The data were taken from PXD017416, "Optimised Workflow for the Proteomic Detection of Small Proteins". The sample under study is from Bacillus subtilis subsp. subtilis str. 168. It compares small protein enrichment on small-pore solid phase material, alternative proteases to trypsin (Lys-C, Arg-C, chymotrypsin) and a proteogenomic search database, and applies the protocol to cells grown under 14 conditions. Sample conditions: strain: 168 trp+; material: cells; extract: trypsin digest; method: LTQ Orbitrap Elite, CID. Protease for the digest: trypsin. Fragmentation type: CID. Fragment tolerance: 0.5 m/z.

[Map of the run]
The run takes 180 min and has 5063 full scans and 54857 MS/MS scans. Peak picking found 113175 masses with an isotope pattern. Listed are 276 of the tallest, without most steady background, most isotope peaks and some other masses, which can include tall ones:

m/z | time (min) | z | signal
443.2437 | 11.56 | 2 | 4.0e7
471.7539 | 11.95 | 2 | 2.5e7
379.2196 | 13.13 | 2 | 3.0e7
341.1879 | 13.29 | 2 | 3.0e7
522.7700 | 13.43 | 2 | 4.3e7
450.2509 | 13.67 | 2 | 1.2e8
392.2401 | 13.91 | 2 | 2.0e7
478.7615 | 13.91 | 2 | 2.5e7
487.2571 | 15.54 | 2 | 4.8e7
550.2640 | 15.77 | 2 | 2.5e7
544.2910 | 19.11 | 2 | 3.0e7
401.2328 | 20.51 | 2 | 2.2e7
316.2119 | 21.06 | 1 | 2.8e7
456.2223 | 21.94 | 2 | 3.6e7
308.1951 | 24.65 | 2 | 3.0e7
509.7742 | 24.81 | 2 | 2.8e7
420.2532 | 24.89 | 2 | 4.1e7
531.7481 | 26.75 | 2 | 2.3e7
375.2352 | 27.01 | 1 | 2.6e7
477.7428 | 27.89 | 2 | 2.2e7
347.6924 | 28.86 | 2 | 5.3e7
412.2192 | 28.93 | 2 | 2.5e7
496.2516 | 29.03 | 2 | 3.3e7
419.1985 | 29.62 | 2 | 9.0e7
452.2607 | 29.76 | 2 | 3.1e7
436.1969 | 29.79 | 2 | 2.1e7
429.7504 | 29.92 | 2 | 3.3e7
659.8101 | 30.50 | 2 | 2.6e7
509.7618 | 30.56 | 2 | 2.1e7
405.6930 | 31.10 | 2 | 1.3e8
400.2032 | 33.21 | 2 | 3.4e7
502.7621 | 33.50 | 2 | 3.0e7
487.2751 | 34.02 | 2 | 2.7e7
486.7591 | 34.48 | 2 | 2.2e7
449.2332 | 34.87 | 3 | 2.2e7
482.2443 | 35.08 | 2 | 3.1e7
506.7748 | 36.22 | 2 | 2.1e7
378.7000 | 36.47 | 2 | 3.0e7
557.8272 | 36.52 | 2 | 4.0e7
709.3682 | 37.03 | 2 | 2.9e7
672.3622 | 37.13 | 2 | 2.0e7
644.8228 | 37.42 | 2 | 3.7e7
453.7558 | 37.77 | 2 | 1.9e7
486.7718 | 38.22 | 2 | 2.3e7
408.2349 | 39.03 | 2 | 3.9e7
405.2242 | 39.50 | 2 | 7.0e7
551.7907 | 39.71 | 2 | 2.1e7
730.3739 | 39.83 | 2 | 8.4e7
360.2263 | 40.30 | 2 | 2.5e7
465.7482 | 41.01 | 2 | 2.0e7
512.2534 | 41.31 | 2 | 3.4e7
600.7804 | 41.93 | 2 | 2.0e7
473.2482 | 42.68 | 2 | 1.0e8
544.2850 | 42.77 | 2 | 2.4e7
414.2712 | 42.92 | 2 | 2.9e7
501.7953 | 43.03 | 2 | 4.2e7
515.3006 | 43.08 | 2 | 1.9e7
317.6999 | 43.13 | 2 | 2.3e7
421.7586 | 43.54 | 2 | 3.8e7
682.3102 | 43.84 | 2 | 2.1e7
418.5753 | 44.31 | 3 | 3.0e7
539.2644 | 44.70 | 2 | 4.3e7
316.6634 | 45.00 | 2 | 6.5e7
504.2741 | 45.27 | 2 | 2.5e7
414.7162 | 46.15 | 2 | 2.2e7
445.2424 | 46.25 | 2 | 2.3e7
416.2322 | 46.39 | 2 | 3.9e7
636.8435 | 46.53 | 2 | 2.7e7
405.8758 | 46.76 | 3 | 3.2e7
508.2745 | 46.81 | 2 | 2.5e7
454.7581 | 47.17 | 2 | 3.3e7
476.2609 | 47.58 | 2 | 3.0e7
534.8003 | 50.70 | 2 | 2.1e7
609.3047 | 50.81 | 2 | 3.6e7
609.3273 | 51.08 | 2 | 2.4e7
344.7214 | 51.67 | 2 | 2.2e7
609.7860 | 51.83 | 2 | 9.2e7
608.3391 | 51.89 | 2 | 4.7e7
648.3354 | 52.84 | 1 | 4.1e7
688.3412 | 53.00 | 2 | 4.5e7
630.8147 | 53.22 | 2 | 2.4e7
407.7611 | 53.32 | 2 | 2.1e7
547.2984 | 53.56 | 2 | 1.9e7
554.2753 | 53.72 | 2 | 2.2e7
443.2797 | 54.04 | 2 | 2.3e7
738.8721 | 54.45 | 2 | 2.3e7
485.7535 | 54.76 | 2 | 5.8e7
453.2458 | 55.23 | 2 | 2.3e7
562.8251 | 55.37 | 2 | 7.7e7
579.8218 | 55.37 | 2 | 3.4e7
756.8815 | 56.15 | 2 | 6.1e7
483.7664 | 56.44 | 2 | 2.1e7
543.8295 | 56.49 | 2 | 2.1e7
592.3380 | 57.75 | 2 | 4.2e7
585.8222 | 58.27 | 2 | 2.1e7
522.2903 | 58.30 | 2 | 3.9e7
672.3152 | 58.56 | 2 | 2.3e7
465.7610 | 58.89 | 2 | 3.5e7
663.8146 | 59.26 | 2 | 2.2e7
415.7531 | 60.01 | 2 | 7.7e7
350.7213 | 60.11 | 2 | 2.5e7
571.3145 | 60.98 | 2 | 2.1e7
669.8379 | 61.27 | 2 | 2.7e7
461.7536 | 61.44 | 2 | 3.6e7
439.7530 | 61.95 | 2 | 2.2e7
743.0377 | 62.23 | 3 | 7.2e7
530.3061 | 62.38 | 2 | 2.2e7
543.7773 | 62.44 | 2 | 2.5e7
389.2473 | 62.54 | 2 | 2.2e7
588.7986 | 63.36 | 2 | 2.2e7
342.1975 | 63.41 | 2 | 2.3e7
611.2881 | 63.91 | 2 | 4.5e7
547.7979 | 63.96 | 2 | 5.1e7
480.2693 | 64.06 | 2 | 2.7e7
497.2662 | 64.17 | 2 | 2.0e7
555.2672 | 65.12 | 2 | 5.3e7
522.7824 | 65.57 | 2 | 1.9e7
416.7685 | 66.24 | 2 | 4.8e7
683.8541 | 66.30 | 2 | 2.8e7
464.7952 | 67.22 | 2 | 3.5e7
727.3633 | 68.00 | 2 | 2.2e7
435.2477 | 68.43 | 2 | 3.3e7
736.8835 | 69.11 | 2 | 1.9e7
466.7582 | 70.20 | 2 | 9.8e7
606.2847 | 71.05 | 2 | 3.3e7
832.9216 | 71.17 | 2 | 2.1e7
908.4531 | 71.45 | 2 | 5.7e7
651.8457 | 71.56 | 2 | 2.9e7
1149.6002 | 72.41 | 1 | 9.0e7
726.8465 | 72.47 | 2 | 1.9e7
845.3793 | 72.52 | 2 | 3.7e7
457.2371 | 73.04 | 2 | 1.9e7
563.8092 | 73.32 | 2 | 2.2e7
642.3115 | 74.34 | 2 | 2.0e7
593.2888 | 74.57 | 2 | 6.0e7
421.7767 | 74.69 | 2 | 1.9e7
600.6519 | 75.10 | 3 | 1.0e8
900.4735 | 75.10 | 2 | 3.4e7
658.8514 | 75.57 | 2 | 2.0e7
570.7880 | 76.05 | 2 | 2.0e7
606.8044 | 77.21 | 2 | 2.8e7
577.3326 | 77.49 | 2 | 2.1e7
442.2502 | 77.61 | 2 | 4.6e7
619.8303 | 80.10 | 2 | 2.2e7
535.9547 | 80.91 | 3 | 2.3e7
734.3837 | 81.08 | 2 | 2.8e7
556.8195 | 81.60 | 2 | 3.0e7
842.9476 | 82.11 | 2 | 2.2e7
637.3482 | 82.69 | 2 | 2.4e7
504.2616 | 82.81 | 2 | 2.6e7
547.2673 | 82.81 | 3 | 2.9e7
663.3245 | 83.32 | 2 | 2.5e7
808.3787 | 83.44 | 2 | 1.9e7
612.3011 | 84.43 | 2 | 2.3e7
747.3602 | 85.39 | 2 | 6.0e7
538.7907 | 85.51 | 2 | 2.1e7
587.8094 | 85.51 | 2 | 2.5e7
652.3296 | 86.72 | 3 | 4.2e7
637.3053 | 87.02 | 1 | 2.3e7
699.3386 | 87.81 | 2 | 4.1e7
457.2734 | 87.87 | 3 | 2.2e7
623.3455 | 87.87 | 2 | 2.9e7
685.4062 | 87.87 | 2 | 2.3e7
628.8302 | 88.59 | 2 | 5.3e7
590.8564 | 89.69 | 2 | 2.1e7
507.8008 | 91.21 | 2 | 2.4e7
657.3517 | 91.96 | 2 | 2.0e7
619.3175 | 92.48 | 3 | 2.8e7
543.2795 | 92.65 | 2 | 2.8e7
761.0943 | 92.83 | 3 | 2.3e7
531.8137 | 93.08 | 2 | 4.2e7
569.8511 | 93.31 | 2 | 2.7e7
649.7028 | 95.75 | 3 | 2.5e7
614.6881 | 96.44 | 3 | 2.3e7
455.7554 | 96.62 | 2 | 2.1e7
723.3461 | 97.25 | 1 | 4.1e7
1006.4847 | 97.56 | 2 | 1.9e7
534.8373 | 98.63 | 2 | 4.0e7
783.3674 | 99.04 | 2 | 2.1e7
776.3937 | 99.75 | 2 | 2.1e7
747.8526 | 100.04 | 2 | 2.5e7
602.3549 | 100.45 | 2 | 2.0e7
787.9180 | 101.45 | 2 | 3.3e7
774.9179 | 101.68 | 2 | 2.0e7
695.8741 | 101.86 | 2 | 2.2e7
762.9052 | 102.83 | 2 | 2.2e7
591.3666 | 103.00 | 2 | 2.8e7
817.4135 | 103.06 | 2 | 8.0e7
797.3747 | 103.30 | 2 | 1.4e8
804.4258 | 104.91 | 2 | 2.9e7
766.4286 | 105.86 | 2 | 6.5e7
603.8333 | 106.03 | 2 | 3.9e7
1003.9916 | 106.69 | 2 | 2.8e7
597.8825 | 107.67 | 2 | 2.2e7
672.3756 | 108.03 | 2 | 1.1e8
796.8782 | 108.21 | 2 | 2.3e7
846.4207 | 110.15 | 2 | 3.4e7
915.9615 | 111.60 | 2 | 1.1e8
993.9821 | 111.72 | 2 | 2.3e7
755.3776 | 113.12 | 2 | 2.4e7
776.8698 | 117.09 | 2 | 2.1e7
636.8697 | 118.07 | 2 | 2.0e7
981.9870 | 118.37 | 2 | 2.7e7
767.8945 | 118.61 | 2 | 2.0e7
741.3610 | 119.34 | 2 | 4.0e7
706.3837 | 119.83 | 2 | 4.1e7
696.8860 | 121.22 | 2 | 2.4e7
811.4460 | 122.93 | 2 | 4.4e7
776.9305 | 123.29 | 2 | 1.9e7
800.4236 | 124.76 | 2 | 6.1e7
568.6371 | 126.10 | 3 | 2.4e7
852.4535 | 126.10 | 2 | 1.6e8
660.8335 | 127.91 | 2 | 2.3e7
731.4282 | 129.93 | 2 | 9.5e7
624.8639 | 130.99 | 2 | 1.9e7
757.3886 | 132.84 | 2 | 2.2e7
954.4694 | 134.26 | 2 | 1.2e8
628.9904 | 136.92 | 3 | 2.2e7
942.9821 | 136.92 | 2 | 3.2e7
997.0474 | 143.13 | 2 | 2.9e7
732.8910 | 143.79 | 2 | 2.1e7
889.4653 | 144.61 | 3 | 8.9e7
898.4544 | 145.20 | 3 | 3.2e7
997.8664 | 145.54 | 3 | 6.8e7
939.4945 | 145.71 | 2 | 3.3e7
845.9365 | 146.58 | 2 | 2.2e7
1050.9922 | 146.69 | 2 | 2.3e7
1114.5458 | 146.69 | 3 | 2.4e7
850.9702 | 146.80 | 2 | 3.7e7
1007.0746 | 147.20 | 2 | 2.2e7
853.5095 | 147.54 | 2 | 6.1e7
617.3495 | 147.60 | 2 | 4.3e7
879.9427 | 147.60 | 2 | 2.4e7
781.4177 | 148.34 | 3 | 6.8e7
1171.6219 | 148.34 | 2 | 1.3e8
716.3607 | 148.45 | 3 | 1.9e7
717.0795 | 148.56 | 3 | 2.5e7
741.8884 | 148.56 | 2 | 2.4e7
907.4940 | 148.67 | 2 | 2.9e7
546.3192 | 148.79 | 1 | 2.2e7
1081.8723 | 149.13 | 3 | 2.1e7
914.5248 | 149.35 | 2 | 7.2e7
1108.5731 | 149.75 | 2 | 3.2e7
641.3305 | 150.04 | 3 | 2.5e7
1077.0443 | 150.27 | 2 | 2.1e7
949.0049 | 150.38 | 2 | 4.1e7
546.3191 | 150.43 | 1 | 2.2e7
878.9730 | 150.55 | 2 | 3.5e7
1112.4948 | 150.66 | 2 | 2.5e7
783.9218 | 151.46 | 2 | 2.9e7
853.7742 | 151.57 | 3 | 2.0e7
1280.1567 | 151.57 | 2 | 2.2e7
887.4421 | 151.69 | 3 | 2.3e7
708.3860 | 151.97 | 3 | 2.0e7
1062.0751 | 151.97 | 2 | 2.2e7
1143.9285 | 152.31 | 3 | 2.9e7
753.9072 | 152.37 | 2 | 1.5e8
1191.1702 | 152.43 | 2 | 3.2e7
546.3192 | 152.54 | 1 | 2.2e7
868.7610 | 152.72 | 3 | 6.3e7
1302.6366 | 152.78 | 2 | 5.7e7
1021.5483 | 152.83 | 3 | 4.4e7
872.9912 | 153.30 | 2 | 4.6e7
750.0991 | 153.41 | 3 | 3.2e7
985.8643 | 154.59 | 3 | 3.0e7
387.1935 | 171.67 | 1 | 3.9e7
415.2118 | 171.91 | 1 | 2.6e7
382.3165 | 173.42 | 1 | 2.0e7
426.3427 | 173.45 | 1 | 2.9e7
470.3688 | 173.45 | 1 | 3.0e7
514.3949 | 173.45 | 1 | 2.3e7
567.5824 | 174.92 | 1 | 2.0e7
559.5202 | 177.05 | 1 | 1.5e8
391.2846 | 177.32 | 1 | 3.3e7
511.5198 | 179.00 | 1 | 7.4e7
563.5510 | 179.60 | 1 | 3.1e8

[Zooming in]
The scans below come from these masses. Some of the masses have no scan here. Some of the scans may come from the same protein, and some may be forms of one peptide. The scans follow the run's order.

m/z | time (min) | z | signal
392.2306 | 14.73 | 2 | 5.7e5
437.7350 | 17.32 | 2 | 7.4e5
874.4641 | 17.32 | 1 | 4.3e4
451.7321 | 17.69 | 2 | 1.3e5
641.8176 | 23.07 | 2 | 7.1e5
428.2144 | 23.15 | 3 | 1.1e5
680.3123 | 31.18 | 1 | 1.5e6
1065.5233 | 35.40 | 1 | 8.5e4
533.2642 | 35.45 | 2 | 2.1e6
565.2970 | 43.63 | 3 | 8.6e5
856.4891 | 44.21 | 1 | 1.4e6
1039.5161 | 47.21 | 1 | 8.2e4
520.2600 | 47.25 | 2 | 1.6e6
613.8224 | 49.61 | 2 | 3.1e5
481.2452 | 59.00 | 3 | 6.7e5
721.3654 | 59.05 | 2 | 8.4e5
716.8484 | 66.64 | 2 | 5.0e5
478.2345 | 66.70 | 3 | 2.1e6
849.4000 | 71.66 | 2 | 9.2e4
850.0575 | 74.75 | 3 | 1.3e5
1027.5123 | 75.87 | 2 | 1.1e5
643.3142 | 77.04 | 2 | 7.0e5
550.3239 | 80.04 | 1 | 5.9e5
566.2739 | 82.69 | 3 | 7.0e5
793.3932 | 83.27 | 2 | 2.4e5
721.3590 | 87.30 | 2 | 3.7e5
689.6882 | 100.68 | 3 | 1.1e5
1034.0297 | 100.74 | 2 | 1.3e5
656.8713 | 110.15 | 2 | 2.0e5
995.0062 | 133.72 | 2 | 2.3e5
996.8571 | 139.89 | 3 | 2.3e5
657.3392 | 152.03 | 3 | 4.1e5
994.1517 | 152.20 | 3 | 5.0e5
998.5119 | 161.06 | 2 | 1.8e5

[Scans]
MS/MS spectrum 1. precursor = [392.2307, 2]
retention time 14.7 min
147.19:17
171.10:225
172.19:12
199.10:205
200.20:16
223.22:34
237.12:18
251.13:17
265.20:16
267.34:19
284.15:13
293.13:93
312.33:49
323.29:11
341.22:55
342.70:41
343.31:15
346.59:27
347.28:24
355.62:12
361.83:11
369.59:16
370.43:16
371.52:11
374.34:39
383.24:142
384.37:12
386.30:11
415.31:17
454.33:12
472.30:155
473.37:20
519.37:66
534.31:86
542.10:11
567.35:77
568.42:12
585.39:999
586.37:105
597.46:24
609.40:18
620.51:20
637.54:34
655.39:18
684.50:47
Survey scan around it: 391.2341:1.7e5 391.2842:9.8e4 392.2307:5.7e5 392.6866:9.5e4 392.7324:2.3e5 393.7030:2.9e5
Ions assigned:
341.22  y3 +GHK
472.30  y4 +M
585.39  y5 +I
293.13  y5(2+)
684.50  y6 +V
342.70  y6(2+)
199.10  b2 +VV
312.33  b3 +I
637.54  b6 +MGH
567.35  y5-H2O
171.10  a2
383.24  parent-H2O(2+)
473.37  y4 13C
568.42  y5-H2O 13C
586.37  y5 13C
Putative IDs:
1) VVIMGHK [very high, 99%]
Protein: Uncharacterized ABC transporter ATP-binding protein YkpA (ykpA, O31716)

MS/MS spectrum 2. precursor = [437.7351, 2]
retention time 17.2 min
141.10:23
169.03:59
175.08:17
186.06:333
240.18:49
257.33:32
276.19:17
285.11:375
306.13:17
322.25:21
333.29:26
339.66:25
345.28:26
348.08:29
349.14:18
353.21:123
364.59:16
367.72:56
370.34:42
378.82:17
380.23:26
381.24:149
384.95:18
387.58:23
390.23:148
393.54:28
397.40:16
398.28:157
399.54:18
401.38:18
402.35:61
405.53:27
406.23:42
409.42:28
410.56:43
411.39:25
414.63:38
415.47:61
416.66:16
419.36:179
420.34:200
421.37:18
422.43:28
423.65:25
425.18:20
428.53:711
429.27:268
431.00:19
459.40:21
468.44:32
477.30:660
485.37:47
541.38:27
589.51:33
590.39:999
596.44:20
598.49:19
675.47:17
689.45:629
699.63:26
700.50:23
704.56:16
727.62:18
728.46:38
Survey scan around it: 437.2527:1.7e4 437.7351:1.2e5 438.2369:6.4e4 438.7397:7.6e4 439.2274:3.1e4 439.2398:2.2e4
Ions assigned:
333.29  y3 +GEK
390.23  y4 +G
477.30  y5 +S
590.39  y6 +L
689.45  y7 +V
345.28  y7(2+)
186.06  b2 +AN
285.11  b3 +V
398.28  b4 +L
485.37  b5 +S
728.46  b8 +GGE
169.03  b2-NH3
380.23  b4-H2O
381.24  b4-NH3
370.34  a4
428.53  parent-H2O(2+)
Putative IDs:
1) ANVLSGGEK [very high, 99%]
Protein: Uncharacterized ABC transporter ATP-binding protein YkpA (ykpA, O31716)

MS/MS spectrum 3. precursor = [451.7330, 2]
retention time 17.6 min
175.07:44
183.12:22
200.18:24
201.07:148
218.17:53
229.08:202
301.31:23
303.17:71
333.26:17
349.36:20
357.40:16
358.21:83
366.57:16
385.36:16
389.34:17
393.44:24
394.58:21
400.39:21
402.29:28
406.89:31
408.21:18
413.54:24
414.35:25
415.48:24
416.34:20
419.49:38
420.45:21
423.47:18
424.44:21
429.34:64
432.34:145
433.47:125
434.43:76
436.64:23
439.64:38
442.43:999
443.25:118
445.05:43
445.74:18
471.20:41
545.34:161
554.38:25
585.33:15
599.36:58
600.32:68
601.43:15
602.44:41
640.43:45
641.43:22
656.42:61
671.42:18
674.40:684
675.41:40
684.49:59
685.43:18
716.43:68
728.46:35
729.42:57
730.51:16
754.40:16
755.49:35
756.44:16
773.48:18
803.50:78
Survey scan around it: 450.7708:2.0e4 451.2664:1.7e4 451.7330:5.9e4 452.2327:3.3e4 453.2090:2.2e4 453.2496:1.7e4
Ions assigned:
175.07  y1 +R
303.17  y2 +Q
432.34  y3 +E
545.34  y4 +I
674.40  y5 +E
803.50  y6 +E
229.08  b2 +VE
358.21  b3 +E
471.20  b4 +I
600.32  b5 +E
728.46  b6 +Q
656.42  y5-H2O
201.07  a2
442.43  parent-H2O(2+)
601.43  b5 13C
675.41  y5 13C
Putative IDs:
1) VEEIEQR [very high, 99%]
Protein: Regulatory protein DegR (degR, P68731)

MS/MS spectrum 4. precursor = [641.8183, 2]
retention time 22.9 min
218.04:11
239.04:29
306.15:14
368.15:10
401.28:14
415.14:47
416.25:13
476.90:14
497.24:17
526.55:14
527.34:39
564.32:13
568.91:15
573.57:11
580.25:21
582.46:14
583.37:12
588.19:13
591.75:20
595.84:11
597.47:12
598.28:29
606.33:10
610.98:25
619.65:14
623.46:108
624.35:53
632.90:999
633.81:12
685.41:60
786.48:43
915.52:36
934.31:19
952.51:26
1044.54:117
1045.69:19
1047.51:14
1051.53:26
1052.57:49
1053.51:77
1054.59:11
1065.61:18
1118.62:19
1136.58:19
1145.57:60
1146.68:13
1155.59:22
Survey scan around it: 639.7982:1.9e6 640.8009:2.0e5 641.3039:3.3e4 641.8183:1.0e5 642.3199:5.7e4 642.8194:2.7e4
Ions assigned:
685.41  y7
786.48  y8 +T
915.52  y9 +E
1044.54  y10 +E
1145.57  y11 +T
239.04  b2 +HT
598.28  b5 +EET
952.51  b9
1136.58  b11 +LA
580.25  b5-H2O
632.90  parent-H2O(2+)
1045.69  y10 13C
1146.68  y11 13C
Putative IDs:
1) HTEETPAGELAK [very high, 99%]
Protein: Uncharacterized protein YueH (yueH, O32093)

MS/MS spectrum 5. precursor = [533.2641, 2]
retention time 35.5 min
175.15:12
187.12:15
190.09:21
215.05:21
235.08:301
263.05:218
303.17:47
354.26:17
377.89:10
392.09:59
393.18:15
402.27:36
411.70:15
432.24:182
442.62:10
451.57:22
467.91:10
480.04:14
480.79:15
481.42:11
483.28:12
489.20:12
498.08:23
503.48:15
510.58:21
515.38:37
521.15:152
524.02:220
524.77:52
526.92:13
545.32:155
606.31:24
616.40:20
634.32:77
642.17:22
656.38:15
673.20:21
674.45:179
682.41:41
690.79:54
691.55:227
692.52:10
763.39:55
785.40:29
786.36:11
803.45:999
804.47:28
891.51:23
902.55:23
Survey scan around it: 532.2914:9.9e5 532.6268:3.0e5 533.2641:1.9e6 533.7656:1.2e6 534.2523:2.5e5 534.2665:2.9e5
Compared with scan 3, this peptide measures about 163.06 Da heavier. Shared peaks include that scan's y2, y3, y4, y5 and y6. Moved by the same mass: scan 3's b2 to 392.09 (b3 here), b3 to 521.15 (b4 here), b4 to 634.32 (b5 here), b5 to 763.39 (b6 here), b6 to 891.51 (b7 here).
Ions assigned:
303.17  y2 +QR
432.24  y3 +E
545.32  y4 +I
674.45  y5 +E
803.45  y6 +E
402.27  y6(2+)
902.55  y7 +V
263.05  b2 +YV
392.09  b3 +E
521.15  b4 +E
634.32  b5 +I
763.39  b6 +E
891.51  b7 +Q
785.40  y6-H2O
616.40  b5-H2O
235.08  a2
606.31  a5
524.02  parent-H2O(2+)
393.18  b3 13C
804.47  y6 13C
Putative IDs:
1) YVEEIEQR [very high, 99%]
Protein: Regulatory protein DegR (degR, P68731)

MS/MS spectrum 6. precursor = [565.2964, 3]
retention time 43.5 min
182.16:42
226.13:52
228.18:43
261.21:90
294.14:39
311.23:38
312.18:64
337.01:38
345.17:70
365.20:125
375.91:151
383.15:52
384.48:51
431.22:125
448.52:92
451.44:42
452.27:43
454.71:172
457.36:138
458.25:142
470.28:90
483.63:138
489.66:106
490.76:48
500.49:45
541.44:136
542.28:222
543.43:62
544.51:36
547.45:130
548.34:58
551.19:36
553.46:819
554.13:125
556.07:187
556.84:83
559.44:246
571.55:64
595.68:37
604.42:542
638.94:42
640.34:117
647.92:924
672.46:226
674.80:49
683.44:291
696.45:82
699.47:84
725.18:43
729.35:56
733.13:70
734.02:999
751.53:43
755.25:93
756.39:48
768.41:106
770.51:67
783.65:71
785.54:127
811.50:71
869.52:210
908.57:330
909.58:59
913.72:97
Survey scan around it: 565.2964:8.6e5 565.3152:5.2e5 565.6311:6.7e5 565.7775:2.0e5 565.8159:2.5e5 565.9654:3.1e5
Ions assigned: none made
Putative IDs: unknown

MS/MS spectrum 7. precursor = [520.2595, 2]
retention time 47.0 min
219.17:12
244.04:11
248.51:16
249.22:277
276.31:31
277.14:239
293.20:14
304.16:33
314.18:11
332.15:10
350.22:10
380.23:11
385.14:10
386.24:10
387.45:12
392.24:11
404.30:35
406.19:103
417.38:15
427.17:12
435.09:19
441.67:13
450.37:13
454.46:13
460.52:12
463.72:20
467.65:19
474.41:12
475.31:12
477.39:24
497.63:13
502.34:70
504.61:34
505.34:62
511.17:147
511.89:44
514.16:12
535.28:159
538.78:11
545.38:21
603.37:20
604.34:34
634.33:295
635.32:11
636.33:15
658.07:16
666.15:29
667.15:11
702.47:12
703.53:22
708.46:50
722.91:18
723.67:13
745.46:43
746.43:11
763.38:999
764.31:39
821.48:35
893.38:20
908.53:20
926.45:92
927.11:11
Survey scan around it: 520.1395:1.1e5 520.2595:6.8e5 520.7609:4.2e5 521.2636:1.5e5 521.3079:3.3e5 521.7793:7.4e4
Ions assigned:
276.31  y2 +EK
404.30  y3 +Q
535.28  y4 +M
634.33  y5 +V
763.38  y6 +E
926.45  y7 +Y
463.72  y7(2+)
277.14  b2 +LY
406.19  b3 +E
505.34  b4 +V
893.38  b7 +MQE
745.46  y6-H2O
908.53  y7-H2O
249.22  a2
511.17  parent-H2O(2+)
635.32  y5 13C
Putative IDs:
1) LYEVMQEK [very high, 99%]
Protein: Uncharacterized ABC transporter ATP-binding protein YkpA (ykpA, O31716)

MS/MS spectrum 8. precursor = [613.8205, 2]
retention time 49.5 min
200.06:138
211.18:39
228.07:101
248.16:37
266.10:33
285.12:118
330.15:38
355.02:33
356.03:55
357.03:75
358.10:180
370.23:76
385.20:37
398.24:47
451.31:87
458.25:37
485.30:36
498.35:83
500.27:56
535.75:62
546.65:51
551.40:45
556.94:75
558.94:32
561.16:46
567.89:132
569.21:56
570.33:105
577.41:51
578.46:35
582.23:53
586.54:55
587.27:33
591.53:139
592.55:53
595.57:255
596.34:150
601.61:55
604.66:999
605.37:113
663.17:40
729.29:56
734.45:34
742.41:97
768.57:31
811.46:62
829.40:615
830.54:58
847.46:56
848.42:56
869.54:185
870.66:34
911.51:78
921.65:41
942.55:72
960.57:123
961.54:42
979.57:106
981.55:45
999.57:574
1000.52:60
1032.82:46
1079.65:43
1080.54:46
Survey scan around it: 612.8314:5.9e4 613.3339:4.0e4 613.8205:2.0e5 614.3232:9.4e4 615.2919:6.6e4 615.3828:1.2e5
Ions assigned:
248.16  y2 +TK
385.20  y3 +H
498.35  y4 +L
742.41  y6 +ED
829.40  y7 +S
942.55  y8 +I
999.57  y9 +G
500.27  y9(2+)
556.94  y10(2+) +L
228.07  b2 +(cam)-GL
285.12  b3 +G
398.24  b4 +I
485.30  b5 +S
729.29  b7 +ED
979.57  b9 +LH
1080.54  b10 +T
811.46  y7-H2O
981.55  y9-H2O
200.06  a2
370.23  a4
604.66  parent-H2O(2+)
830.54  y7 13C
1000.52  y9 13C
Putative IDs:
1) (cam)-GLGISEDLHTK [high, 85%]
Protein: Uncharacterized ABC transporter ATP-binding protein YkpA (ykpA, O31716)

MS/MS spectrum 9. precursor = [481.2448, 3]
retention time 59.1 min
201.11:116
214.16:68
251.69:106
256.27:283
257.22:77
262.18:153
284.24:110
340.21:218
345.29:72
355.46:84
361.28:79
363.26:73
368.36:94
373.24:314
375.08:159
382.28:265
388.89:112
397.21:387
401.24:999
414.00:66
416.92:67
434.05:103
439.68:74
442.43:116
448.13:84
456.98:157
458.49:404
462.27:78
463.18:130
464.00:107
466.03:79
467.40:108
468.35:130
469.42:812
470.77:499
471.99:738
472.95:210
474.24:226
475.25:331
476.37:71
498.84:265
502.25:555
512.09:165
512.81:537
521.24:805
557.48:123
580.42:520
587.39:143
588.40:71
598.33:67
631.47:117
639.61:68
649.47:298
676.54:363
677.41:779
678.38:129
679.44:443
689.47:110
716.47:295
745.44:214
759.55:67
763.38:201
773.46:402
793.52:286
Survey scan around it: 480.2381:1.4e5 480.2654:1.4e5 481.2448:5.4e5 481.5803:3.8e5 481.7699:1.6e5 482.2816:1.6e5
Ions assigned:
401.24  y3 +PER
502.25  y4 +T
251.69  y4(2+)
649.47  y5 +F
763.38  y6 +N
382.28  y6(2+)
580.42  b4
679.44  b5 +V
340.21  b5(2+)
793.52  b6 +N
397.21  b6(2+)
470.77  b7(2+) +F
521.24  b8(2+) +T
475.25  parent-H2O(3+)
Putative IDs:
1) RYPYVNFTPER [very high, 99%]
Protein: Uncharacterized ABC transporter ATP-binding protein YkpA (ykpA, O31716)

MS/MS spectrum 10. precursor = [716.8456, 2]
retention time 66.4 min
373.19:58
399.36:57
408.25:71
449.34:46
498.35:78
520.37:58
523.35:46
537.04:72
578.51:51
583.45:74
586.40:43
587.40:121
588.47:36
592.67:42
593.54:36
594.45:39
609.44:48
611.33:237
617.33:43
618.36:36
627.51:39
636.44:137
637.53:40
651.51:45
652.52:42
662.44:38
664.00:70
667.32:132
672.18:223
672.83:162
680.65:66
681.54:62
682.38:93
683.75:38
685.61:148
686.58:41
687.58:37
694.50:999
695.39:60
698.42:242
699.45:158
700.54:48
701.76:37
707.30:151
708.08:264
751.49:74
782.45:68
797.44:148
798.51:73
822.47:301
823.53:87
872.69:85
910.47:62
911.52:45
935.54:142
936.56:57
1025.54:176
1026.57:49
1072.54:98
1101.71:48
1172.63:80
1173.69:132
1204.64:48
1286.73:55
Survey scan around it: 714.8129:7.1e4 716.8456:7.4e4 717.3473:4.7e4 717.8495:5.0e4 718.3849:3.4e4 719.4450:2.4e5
Ions assigned:
408.25  y3 +FNK
523.35  y4 +D
636.44  y5 +L
751.49  y6 +D
822.47  y7 +A
935.54  y8 +I
1072.54  y9 +H
1173.69  y10 +T
587.40  y10(2+)
667.32  y11(2+) +C(cam)
498.35  b4
611.33  b5 +I
682.38  b6 +A
797.44  b7 +D
910.47  b8 +L
1025.54  b9 +D
1172.63  b10 +F
1286.73  b11 +N
583.45  a5
708.08  parent-H2O(2+)
637.53  y5 13C
798.51  b7 13C
823.53  y7 13C
911.52  b8 13C
936.56  y8 13C
1026.57  b9 13C
Putative IDs:
1) VC(cam)THIADLDFNK [very high, 99%]
Protein: Uncharacterized ABC transporter ATP-binding protein YkpA (ykpA, O31716)

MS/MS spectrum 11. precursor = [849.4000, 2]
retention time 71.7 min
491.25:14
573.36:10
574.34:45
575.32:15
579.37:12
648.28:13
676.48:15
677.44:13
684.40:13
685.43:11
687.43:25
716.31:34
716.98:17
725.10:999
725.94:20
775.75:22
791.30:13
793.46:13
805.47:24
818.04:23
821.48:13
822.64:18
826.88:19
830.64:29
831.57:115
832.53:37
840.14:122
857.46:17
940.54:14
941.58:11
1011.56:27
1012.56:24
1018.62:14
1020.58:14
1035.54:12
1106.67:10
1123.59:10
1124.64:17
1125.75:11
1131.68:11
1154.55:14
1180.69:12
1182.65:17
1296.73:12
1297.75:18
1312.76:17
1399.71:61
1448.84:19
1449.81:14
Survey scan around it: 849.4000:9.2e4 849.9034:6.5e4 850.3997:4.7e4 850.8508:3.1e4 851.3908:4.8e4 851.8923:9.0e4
Ions assigned:
574.34  y7
687.43  y8 +I
725.10  y15(2+)
775.75  y16(2+) +T
1011.56  b9
840.14  parent-H2O(2+)
575.32  y7 13C
Putative IDs:
1) FTPGN(deam)C(cam)YGLIGANGAGK [high, 90%]
Protein: Uncharacterized ABC transporter ATP-binding protein YkpA (ykpA, O31716)

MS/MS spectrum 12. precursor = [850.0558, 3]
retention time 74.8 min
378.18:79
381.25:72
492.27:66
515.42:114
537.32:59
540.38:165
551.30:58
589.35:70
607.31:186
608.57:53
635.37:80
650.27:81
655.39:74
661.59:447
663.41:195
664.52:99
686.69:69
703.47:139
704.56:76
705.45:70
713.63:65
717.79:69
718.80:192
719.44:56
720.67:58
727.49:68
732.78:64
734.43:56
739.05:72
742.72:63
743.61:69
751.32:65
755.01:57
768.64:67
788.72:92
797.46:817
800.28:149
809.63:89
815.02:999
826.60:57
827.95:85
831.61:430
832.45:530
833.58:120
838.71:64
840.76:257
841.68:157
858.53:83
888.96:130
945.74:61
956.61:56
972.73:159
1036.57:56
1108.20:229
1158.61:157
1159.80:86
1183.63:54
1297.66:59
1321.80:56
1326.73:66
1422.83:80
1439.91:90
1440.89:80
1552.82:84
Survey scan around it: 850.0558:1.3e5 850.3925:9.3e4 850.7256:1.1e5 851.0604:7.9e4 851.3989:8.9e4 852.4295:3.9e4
Ions assigned: none made
Putative IDs: unknown

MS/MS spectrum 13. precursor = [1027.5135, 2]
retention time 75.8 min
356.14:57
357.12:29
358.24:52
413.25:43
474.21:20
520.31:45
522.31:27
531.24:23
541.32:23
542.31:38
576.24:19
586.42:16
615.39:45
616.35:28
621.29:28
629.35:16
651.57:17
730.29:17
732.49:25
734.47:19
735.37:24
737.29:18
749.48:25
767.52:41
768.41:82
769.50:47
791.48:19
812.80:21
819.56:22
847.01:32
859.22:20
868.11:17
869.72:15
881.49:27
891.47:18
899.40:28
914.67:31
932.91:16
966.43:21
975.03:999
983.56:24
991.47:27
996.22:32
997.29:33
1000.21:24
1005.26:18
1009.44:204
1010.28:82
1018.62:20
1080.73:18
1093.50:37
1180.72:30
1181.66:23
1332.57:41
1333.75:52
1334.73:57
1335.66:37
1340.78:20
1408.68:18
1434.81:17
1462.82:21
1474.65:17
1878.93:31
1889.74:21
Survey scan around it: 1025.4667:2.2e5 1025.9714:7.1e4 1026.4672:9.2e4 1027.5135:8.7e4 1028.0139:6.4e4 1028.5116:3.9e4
Ions assigned: none made
Putative IDs: none found

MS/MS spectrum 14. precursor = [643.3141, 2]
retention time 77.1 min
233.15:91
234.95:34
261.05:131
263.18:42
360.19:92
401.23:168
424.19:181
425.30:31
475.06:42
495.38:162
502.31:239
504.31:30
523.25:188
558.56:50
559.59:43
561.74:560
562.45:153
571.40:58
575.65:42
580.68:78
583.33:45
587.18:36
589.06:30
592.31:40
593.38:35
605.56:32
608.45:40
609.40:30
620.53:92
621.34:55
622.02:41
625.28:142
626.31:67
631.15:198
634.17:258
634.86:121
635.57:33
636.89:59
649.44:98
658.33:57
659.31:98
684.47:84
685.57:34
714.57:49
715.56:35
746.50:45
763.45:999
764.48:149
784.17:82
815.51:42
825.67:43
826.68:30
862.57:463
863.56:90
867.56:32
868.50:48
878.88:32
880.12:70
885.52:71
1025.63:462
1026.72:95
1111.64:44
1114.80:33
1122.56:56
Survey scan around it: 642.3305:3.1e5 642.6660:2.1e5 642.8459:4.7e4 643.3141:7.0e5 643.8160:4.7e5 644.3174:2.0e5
Relative to scan 9, this peptide measures about 156.10 Da lighter. Shared peaks include that scan's y3, y4, y5 and y6. Moved by the same mass: scan 9's b4 to 424.19 (b3 here), b5 to 523.25 (b4 here).
Ions assigned:
401.23  y3 +PER
502.31  y4 +T
649.44  y5 +F
763.45  y6 +N
862.57  y7 +V
1025.63  y8 +Y
1122.56  y9 +P
561.74  y9(2+)
261.05  b2 +YP
424.19  b3 +Y
523.25  b4 +V
784.17  b6 +NF
885.52  b7 +T
1111.64  b9 +PE
867.56  b7-H2O
868.50  b7-NH3
233.15  a2
495.38  a4
634.17  parent-H2O(2+)
425.30  b3 13C
764.48  y6 13C
863.56  y7 13C
1026.72  y8 13C
Putative IDs:
1) YPYVNFTPER [very high, 99%]
Protein: Uncharacterized ABC transporter ATP-binding protein YkpA (ykpA, O31716)

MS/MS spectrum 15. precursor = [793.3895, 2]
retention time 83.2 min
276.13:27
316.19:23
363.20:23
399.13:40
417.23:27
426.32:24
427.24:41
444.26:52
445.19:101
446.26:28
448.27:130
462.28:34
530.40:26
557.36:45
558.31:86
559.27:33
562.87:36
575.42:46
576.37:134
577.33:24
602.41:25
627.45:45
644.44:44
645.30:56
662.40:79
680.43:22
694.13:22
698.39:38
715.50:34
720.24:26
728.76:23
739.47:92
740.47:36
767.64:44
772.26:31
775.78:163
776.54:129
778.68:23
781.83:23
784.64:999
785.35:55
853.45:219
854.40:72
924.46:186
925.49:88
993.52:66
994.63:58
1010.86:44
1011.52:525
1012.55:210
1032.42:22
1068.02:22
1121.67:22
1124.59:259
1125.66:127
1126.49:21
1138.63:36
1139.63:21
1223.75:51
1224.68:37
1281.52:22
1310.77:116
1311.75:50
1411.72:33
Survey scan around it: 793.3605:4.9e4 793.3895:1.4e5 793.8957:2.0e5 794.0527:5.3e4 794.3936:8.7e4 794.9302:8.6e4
Ions assigned:
448.27  y3 +C(cam)IR
576.37  y4 +Q
739.47  y5 +Y
853.45  y6 +N
427.24  y6(2+)
924.46  y7 +A
1011.52  y8 +S
1124.59  y9 +L
562.87  y9(2+)
1223.75  y10 +V
1310.77  y11 +S
276.13  b2 +QF
363.20  b3 +S
462.28  b4 +V
575.42  b5 +L
662.40  b6 +S
1138.63  b10
1411.72  b12 +C(cam)I
444.26  b4-H2O
445.19  b4-NH3
557.36  b5-H2O
644.44  b6-H2O
645.30  b6-NH3
715.50  b7-H2O
1281.52  b11-NH3
558.31  b5-NH3 or y4-H2O
784.64  parent-H2O(2+)
446.26  b4-NH3 13C
577.33  y4 13C
740.47  y5 13C
854.40  y6 13C
925.49  y7 13C
1012.55  y8 13C
1125.66  y9 13C
1139.63  b10 13C
1224.68  y10 13C
1311.75  y11 13C
Putative IDs:
1) QFSVLSANYQC(cam)IR [very high, 99%]
Protein: AB hydrolase superfamily protein YdjP (ydjP, O34592)

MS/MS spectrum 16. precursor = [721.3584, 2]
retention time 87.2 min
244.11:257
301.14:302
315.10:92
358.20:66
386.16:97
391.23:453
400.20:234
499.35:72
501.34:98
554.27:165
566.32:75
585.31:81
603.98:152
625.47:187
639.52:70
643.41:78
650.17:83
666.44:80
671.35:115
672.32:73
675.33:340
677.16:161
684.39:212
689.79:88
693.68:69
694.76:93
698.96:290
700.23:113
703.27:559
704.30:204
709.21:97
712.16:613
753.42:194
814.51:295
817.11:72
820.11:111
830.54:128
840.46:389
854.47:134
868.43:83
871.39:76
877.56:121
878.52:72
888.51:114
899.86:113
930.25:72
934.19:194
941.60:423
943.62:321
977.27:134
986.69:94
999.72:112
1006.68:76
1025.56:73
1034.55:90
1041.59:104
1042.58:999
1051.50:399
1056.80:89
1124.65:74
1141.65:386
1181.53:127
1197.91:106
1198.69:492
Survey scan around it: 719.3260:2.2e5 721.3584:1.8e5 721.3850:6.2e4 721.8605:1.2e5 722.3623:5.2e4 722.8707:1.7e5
Ions assigned:
391.23  y3 +FPK
554.27  y4 +Y
625.47  y5 +A
753.42  y6 +Q
840.46  y7 +S
941.60  y8 +T
1042.58  y9 +T
1141.65  y10 +V
1198.69  y11 +G
301.14  b2 +(cam)-WG
400.20  b3 +V
501.34  b4 +T
888.51  b8
1051.50  b9 +Y
1025.56  y9-NH3
1124.65  y10-NH3
671.35  b6-H2O
871.39  b8-NH3
1034.55  b9-NH3
1181.53  b10-NH3
244.11  b1 or y2
712.16  parent-H2O(2+)
Putative IDs:
1) (cam)-WGVTTSQAYFPK [low, 40%]
Protein: Uncharacterized ABC transporter ATP-binding protein YkpA (ykpA, O31716), if the peptide is right

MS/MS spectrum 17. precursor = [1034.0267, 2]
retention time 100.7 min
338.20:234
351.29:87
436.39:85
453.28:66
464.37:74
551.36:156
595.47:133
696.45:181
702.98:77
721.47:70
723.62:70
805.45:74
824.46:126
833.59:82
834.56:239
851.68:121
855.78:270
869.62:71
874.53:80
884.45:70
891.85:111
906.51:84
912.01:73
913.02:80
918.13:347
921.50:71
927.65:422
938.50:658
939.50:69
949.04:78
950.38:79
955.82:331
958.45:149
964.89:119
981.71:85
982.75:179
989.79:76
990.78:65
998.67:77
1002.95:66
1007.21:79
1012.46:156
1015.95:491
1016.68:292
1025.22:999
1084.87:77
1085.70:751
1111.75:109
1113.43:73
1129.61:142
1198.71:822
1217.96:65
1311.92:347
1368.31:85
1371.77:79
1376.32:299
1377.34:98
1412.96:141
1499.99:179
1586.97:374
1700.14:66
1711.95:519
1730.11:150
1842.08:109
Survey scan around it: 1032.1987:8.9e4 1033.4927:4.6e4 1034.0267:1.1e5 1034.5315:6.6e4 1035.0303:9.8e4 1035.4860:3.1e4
Ions assigned:
338.20  y2 +YR
595.47  y5 +AAD
696.45  y6 +T
824.46  y7 +Q
938.50  y8 +N
1085.70  y9 +F
1198.71  y10 +L
1311.92  y11 +I
1412.96  y12 +T
1499.99  y13 +S
1586.97  y14 +S
1700.14  y15 +I
1842.08  y17 +AA
869.62  b9
982.75  b10 +L
1129.61  b11 +F
1371.77  b13 +NQ
1730.11  b17
436.39  y3-NH3
351.29  b4-NH3
464.37  b5-NH3
551.36  b6-NH3
851.68  b9-H2O
964.89  b10-H2O
1111.75  b11-H2O
1711.95  b17-H2O
1025.22  parent-H2O(2+)
939.50  y8 13C
Putative IDs:
1) QPAAISSTILFNQTAADYR [very high, 99%]
Protein: AB hydrolase superfamily protein YdjP (ydjP, O34592)

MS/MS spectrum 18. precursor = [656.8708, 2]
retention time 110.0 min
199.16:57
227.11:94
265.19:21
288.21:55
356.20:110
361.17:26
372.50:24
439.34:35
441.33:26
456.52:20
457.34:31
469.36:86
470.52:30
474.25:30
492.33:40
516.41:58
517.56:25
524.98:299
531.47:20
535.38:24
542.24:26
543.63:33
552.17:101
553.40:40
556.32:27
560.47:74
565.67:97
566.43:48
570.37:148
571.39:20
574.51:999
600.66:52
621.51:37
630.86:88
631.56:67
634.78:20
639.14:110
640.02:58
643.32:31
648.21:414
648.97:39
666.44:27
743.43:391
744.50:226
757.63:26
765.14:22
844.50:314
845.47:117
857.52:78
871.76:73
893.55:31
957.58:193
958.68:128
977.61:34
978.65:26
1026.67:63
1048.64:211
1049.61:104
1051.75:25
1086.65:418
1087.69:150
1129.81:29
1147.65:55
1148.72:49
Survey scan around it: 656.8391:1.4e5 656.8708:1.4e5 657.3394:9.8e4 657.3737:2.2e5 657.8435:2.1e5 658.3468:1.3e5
Ions assigned:
361.17  y3 +VDK
474.25  y4 +I
531.47  y5 +G
743.43  y7 +PN(deam)
844.50  y8 +T
957.58  y9 +I
1086.65  y10 +E
227.11  b2 +II
356.20  b3 +E
469.36  b4 +I
570.37  b5 +T
1051.75  b10
457.34  y4-NH3
199.16  a2
441.33  a4
648.21  parent-H2O(2+)
470.52  b4 13C
571.39  b5 13C
744.50  y7 13C
845.47  y8 13C
958.68  y9 13C
1087.69  y10 13C
Putative IDs:
1) IIEITPN(deam)GIVDK [high, 95%]
Protein: Uncharacterized ABC transporter ATP-binding protein YkpA (ykpA, O31716)

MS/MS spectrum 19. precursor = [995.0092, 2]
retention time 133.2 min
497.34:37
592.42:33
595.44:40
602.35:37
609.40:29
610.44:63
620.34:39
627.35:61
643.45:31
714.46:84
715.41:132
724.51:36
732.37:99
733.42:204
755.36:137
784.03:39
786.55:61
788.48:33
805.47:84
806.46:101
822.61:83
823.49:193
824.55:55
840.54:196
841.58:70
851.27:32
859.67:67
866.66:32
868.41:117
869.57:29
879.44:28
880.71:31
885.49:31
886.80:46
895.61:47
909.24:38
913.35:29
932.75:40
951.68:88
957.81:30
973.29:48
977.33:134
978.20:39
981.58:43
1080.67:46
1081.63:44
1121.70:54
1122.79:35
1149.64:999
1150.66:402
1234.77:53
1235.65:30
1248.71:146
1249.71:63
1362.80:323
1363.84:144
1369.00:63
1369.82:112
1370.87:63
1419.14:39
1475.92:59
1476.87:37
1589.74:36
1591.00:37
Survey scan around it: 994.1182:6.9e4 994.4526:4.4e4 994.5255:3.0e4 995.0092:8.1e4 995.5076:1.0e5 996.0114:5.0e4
Ions assigned:
595.44  y5
755.36  y6 +C(cam)
868.41  y7 +L
981.58  y8 +L
1149.64  y10 +PA
1248.71  y11 +V
1362.80  y12 +N
1475.92  y13 +I
859.67  y15(2+) +QN
627.35  b6
840.54  b8 +NV
1121.70  b11 +PAL
1234.77  b12 +L
497.34  b5-NH3
609.40  b6-H2O
610.44  b6-NH3
724.51  b7-NH3
822.61  b8-H2O
823.49  b8-NH3
824.55  b8-NH3 13C
841.58  b8 13C
869.57  y7 13C
1122.79  b11 13C
1150.66  y10 13C
1235.65  b12 13C
1249.71  y11 13C
1363.84  y12 13C
1476.87  y13 13C
Putative IDs:
1) GTLQNINVPALLC(cam)FGEDK [very high, 99%]
Protein: AB hydrolase superfamily protein YdjP (ydjP, O34592)

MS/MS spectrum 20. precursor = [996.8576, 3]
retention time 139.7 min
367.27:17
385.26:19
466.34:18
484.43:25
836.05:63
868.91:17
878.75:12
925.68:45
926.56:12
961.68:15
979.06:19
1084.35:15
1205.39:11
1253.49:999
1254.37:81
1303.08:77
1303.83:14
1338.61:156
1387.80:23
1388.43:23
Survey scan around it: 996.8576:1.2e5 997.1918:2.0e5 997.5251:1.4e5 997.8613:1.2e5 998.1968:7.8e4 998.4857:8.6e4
Ions assigned:
1253.49  y21(2+)
836.05  y21(3+)
1303.08  y22(2+) +V
1338.61  y23(2+) +A
1387.80  y24(2+) +V
925.68  y24(3+)
385.26  b4
484.43  b5 +V
Putative IDs:
1) TLVAVPQLEWSTIISYEEDKATLPER [low, 60%]
Protein: Uncharacterized protein YueH (yueH, O32093), if the peptide is right

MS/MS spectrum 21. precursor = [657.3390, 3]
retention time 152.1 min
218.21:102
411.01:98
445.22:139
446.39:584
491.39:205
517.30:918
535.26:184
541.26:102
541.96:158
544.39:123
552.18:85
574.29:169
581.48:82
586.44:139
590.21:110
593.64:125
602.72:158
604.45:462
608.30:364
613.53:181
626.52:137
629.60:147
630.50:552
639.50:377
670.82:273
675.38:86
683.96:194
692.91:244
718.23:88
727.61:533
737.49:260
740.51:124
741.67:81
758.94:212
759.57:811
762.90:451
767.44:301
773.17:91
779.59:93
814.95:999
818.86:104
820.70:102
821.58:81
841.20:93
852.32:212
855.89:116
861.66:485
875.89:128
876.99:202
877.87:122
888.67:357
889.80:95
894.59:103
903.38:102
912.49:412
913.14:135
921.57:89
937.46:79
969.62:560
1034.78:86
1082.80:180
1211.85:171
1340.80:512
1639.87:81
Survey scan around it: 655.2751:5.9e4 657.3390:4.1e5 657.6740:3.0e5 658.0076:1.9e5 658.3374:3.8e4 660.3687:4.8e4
Ions assigned:
218.21  y2 +AK
446.39  y4 +DI
517.30  y5 +A
630.50  y6 +L
759.57  y7 +E
888.67  y8 +E
445.22  y8(2+)
602.72  y11(2+) +SDL
683.96  y12(2+) +Y
740.51  y13(2+) +I
861.66  y15(2+) +IE
491.39  b4
604.45  b5 +I
767.44  b6 +Y
969.62  b8 +SD
1082.80  b9 +L
541.96  b9(2+)
1211.85  b10 +E
1340.80  b11 +E
670.82  b11(2+)
727.61  b12(2+) +L
762.90  b13(2+) +A
1639.87  b14 +D
820.70  b14(2+)
876.99  b15(2+) +I
912.49  b16(2+) +A
613.53  y6-NH3
593.64  y11-H2O(2+)
586.44  b5-H2O
889.80  y8 13C
Putative IDs:
1) TFIEIYSDLEELADIAK [very high, 99%]
Protein: Regulatory protein DegR (degR, P68731)

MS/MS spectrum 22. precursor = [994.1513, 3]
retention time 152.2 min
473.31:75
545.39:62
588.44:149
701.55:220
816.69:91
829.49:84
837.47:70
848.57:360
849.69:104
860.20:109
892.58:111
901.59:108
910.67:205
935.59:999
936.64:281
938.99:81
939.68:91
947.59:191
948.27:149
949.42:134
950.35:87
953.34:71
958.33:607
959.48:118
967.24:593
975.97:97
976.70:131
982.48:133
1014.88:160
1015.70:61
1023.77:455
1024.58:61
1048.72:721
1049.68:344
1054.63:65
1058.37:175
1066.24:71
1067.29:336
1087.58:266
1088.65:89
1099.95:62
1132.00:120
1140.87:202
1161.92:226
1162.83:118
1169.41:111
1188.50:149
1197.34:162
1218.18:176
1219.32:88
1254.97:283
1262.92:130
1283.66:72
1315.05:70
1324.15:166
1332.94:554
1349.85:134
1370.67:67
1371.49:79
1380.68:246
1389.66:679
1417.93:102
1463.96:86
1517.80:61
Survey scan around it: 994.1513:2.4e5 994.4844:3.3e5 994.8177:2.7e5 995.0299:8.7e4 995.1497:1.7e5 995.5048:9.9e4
Ions assigned:
473.31  y5
588.44  y6 +D
701.55  y7 +L
848.57  y8 +F
935.59  y9 +S
1048.72  y10 +L
1161.92  y11 +L
1262.92  y12 +T
1349.85  y13 +S
1463.96  y14 +N
947.59  y18(2+)
829.49  b7
1087.58  b9 +EE
1370.67  b12 +PDA
1517.80  b13 +F
816.69  b14(2+) +N
860.20  b15(2+) +S
910.67  b16(2+) +T
967.24  b17(2+) +L
1023.77  b18(2+) +L
1067.29  b19(2+) +S
1140.87  b20(2+) +F
1197.34  b21(2+) +L
1254.97  b22(2+) +D
1332.94  b24(2+) +GV
1417.93  b26(2+) +IG
901.59  b16-H2O(2+)
849.69  y8 13C
936.64  y9 13C
1049.68  y10 13C
1088.65  b9 13C
1162.83  y11 13C
Putative IDs:
1) SSHC(cam)PFLEEPDAFNSTLLSFLDGVIGK [very high, 99%]
Protein: AB hydrolase superfamily protein YdjP (ydjP, O34592)

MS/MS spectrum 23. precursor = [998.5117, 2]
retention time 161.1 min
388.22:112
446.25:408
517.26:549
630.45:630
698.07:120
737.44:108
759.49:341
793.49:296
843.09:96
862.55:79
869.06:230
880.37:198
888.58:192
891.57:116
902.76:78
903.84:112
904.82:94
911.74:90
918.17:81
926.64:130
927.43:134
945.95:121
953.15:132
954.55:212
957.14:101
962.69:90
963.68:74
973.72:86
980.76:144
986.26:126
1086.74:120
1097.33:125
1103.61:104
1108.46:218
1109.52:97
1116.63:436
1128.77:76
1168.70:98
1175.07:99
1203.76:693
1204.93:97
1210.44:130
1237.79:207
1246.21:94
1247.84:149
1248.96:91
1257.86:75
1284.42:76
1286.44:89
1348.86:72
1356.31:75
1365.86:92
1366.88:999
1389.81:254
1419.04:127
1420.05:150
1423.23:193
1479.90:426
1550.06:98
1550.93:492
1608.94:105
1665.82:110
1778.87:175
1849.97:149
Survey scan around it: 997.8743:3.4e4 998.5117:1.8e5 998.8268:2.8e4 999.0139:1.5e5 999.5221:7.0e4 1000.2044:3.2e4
Compared with scan 21, this peptide measures about 26.01 Da heavier. Shared peaks include that scan's y4, y7 and y8. Shifted by that mass: scan 21's b6 to 793.49, b9 to 1108.46, b10 to 1237.79, b14 to 1665.82.
Ions assigned:
446.25  y4
759.49  y7 +ELA
888.58  y8 +E
1116.63  y10 +DL
1203.76  y11 +S
1366.88  y12 +Y
1479.90  y13 +I
1608.94  y14 +E
388.22  b3 +(+26)-TFI
793.49  b6 +EIY
880.37  b7 +S
1108.46  b9 +DL
1237.79  b10 +E
1550.93  b13 +ELA
1665.82  b14 +D
1778.87  b15 +I
1849.97  b16 +A
862.55  b7-H2O
517.26  b4 or y5
630.45  y6 or b5
1109.52  b9 13C
1204.93  y11 13C
Putative IDs:
1) (+26)-TFIEIYSDLEELADIAK [high, 85%]
Protein: Regulatory protein DegR (degR, P68731)

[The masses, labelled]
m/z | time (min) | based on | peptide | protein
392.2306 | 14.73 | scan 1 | VVIMGHK | ykpA
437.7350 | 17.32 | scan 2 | ANVLSGGEK | ykpA
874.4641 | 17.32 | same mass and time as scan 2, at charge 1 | ANVLSGGEK | ykpA
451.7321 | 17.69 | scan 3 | VEEIEQR | degR
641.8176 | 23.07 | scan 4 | HTEETPAGELAK | yueH
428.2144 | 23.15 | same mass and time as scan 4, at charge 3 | HTEETPAGELAK | yueH
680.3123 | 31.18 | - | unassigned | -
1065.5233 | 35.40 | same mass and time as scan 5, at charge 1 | YVEEIEQR | degR
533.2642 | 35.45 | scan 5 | YVEEIEQR | degR
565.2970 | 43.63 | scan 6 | unassigned | -
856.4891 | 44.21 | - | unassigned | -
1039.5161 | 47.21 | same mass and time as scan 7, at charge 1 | LYEVMQEK | ykpA
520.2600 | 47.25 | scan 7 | LYEVMQEK | ykpA
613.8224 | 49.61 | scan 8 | (cam)-GLGISEDLHTK | ykpA
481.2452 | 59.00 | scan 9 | RYPYVNFTPER | ykpA
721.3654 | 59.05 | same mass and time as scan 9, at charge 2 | RYPYVNFTPER | ykpA
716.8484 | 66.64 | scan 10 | VC(cam)THIADLDFNK | ykpA
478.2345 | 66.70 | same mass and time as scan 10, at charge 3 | VC(cam)THIADLDFNK | ykpA
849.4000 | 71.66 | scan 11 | FTPGN(deam)C(cam)YGLIGANGAGK | ykpA
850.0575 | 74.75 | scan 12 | unassigned | -
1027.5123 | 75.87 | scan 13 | unassigned | -
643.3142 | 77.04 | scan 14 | YPYVNFTPER | ykpA
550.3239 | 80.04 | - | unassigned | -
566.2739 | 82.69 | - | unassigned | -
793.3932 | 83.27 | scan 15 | QFSVLSANYQC(cam)IR | ydjP
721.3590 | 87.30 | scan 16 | (cam)-WGVTTSQAYFPK (only a guess) | ykpA, if the peptide is right
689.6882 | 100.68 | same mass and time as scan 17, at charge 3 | QPAAISSTILFNQTAADYR | ydjP
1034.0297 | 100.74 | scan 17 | QPAAISSTILFNQTAADYR | ydjP
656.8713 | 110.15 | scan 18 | IIEITPN(deam)GIVDK | ykpA
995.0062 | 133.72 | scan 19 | GTLQNINVPALLC(cam)FGEDK | ydjP
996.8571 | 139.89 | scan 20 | TLVAVPQLEWSTIISYEEDKATLPER (uncertain) | yueH, if the peptide is right
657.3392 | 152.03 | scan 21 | TFIEIYSDLEELADIAK | degR
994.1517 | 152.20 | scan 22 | SSHC(cam)PFLEEPDAFNSTLLSFLDGVIGK | ydjP
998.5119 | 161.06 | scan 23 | (+26)-TFIEIYSDLEELADIAK | degR

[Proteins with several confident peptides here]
- Scans 1, 2, 7, 8, 9, 10, 11, 14 and 18: 9 peptides of Uncharacterized ABC transporter ATP-binding protein YkpA (ykpA, O31716). These scans cover residues 24-40, 84-90, 92-99, 141-151, 218-229, 303-313, 437-445 and 506-517 of its 540 residues. Scan 16 may belong here too.
- Scans 3, 5, 21 and 23: 3 peptides of Regulatory protein DegR (degR, P68731). These scans cover residues 13-29 and 38-45 of its 60 residues.
- Scans 15, 17, 19 and 22: 4 peptides of AB hydrolase superfamily protein YdjP (ydjP, O34592). These scans cover residues 39-51, 182-218 and 244-270 of its 271 residues.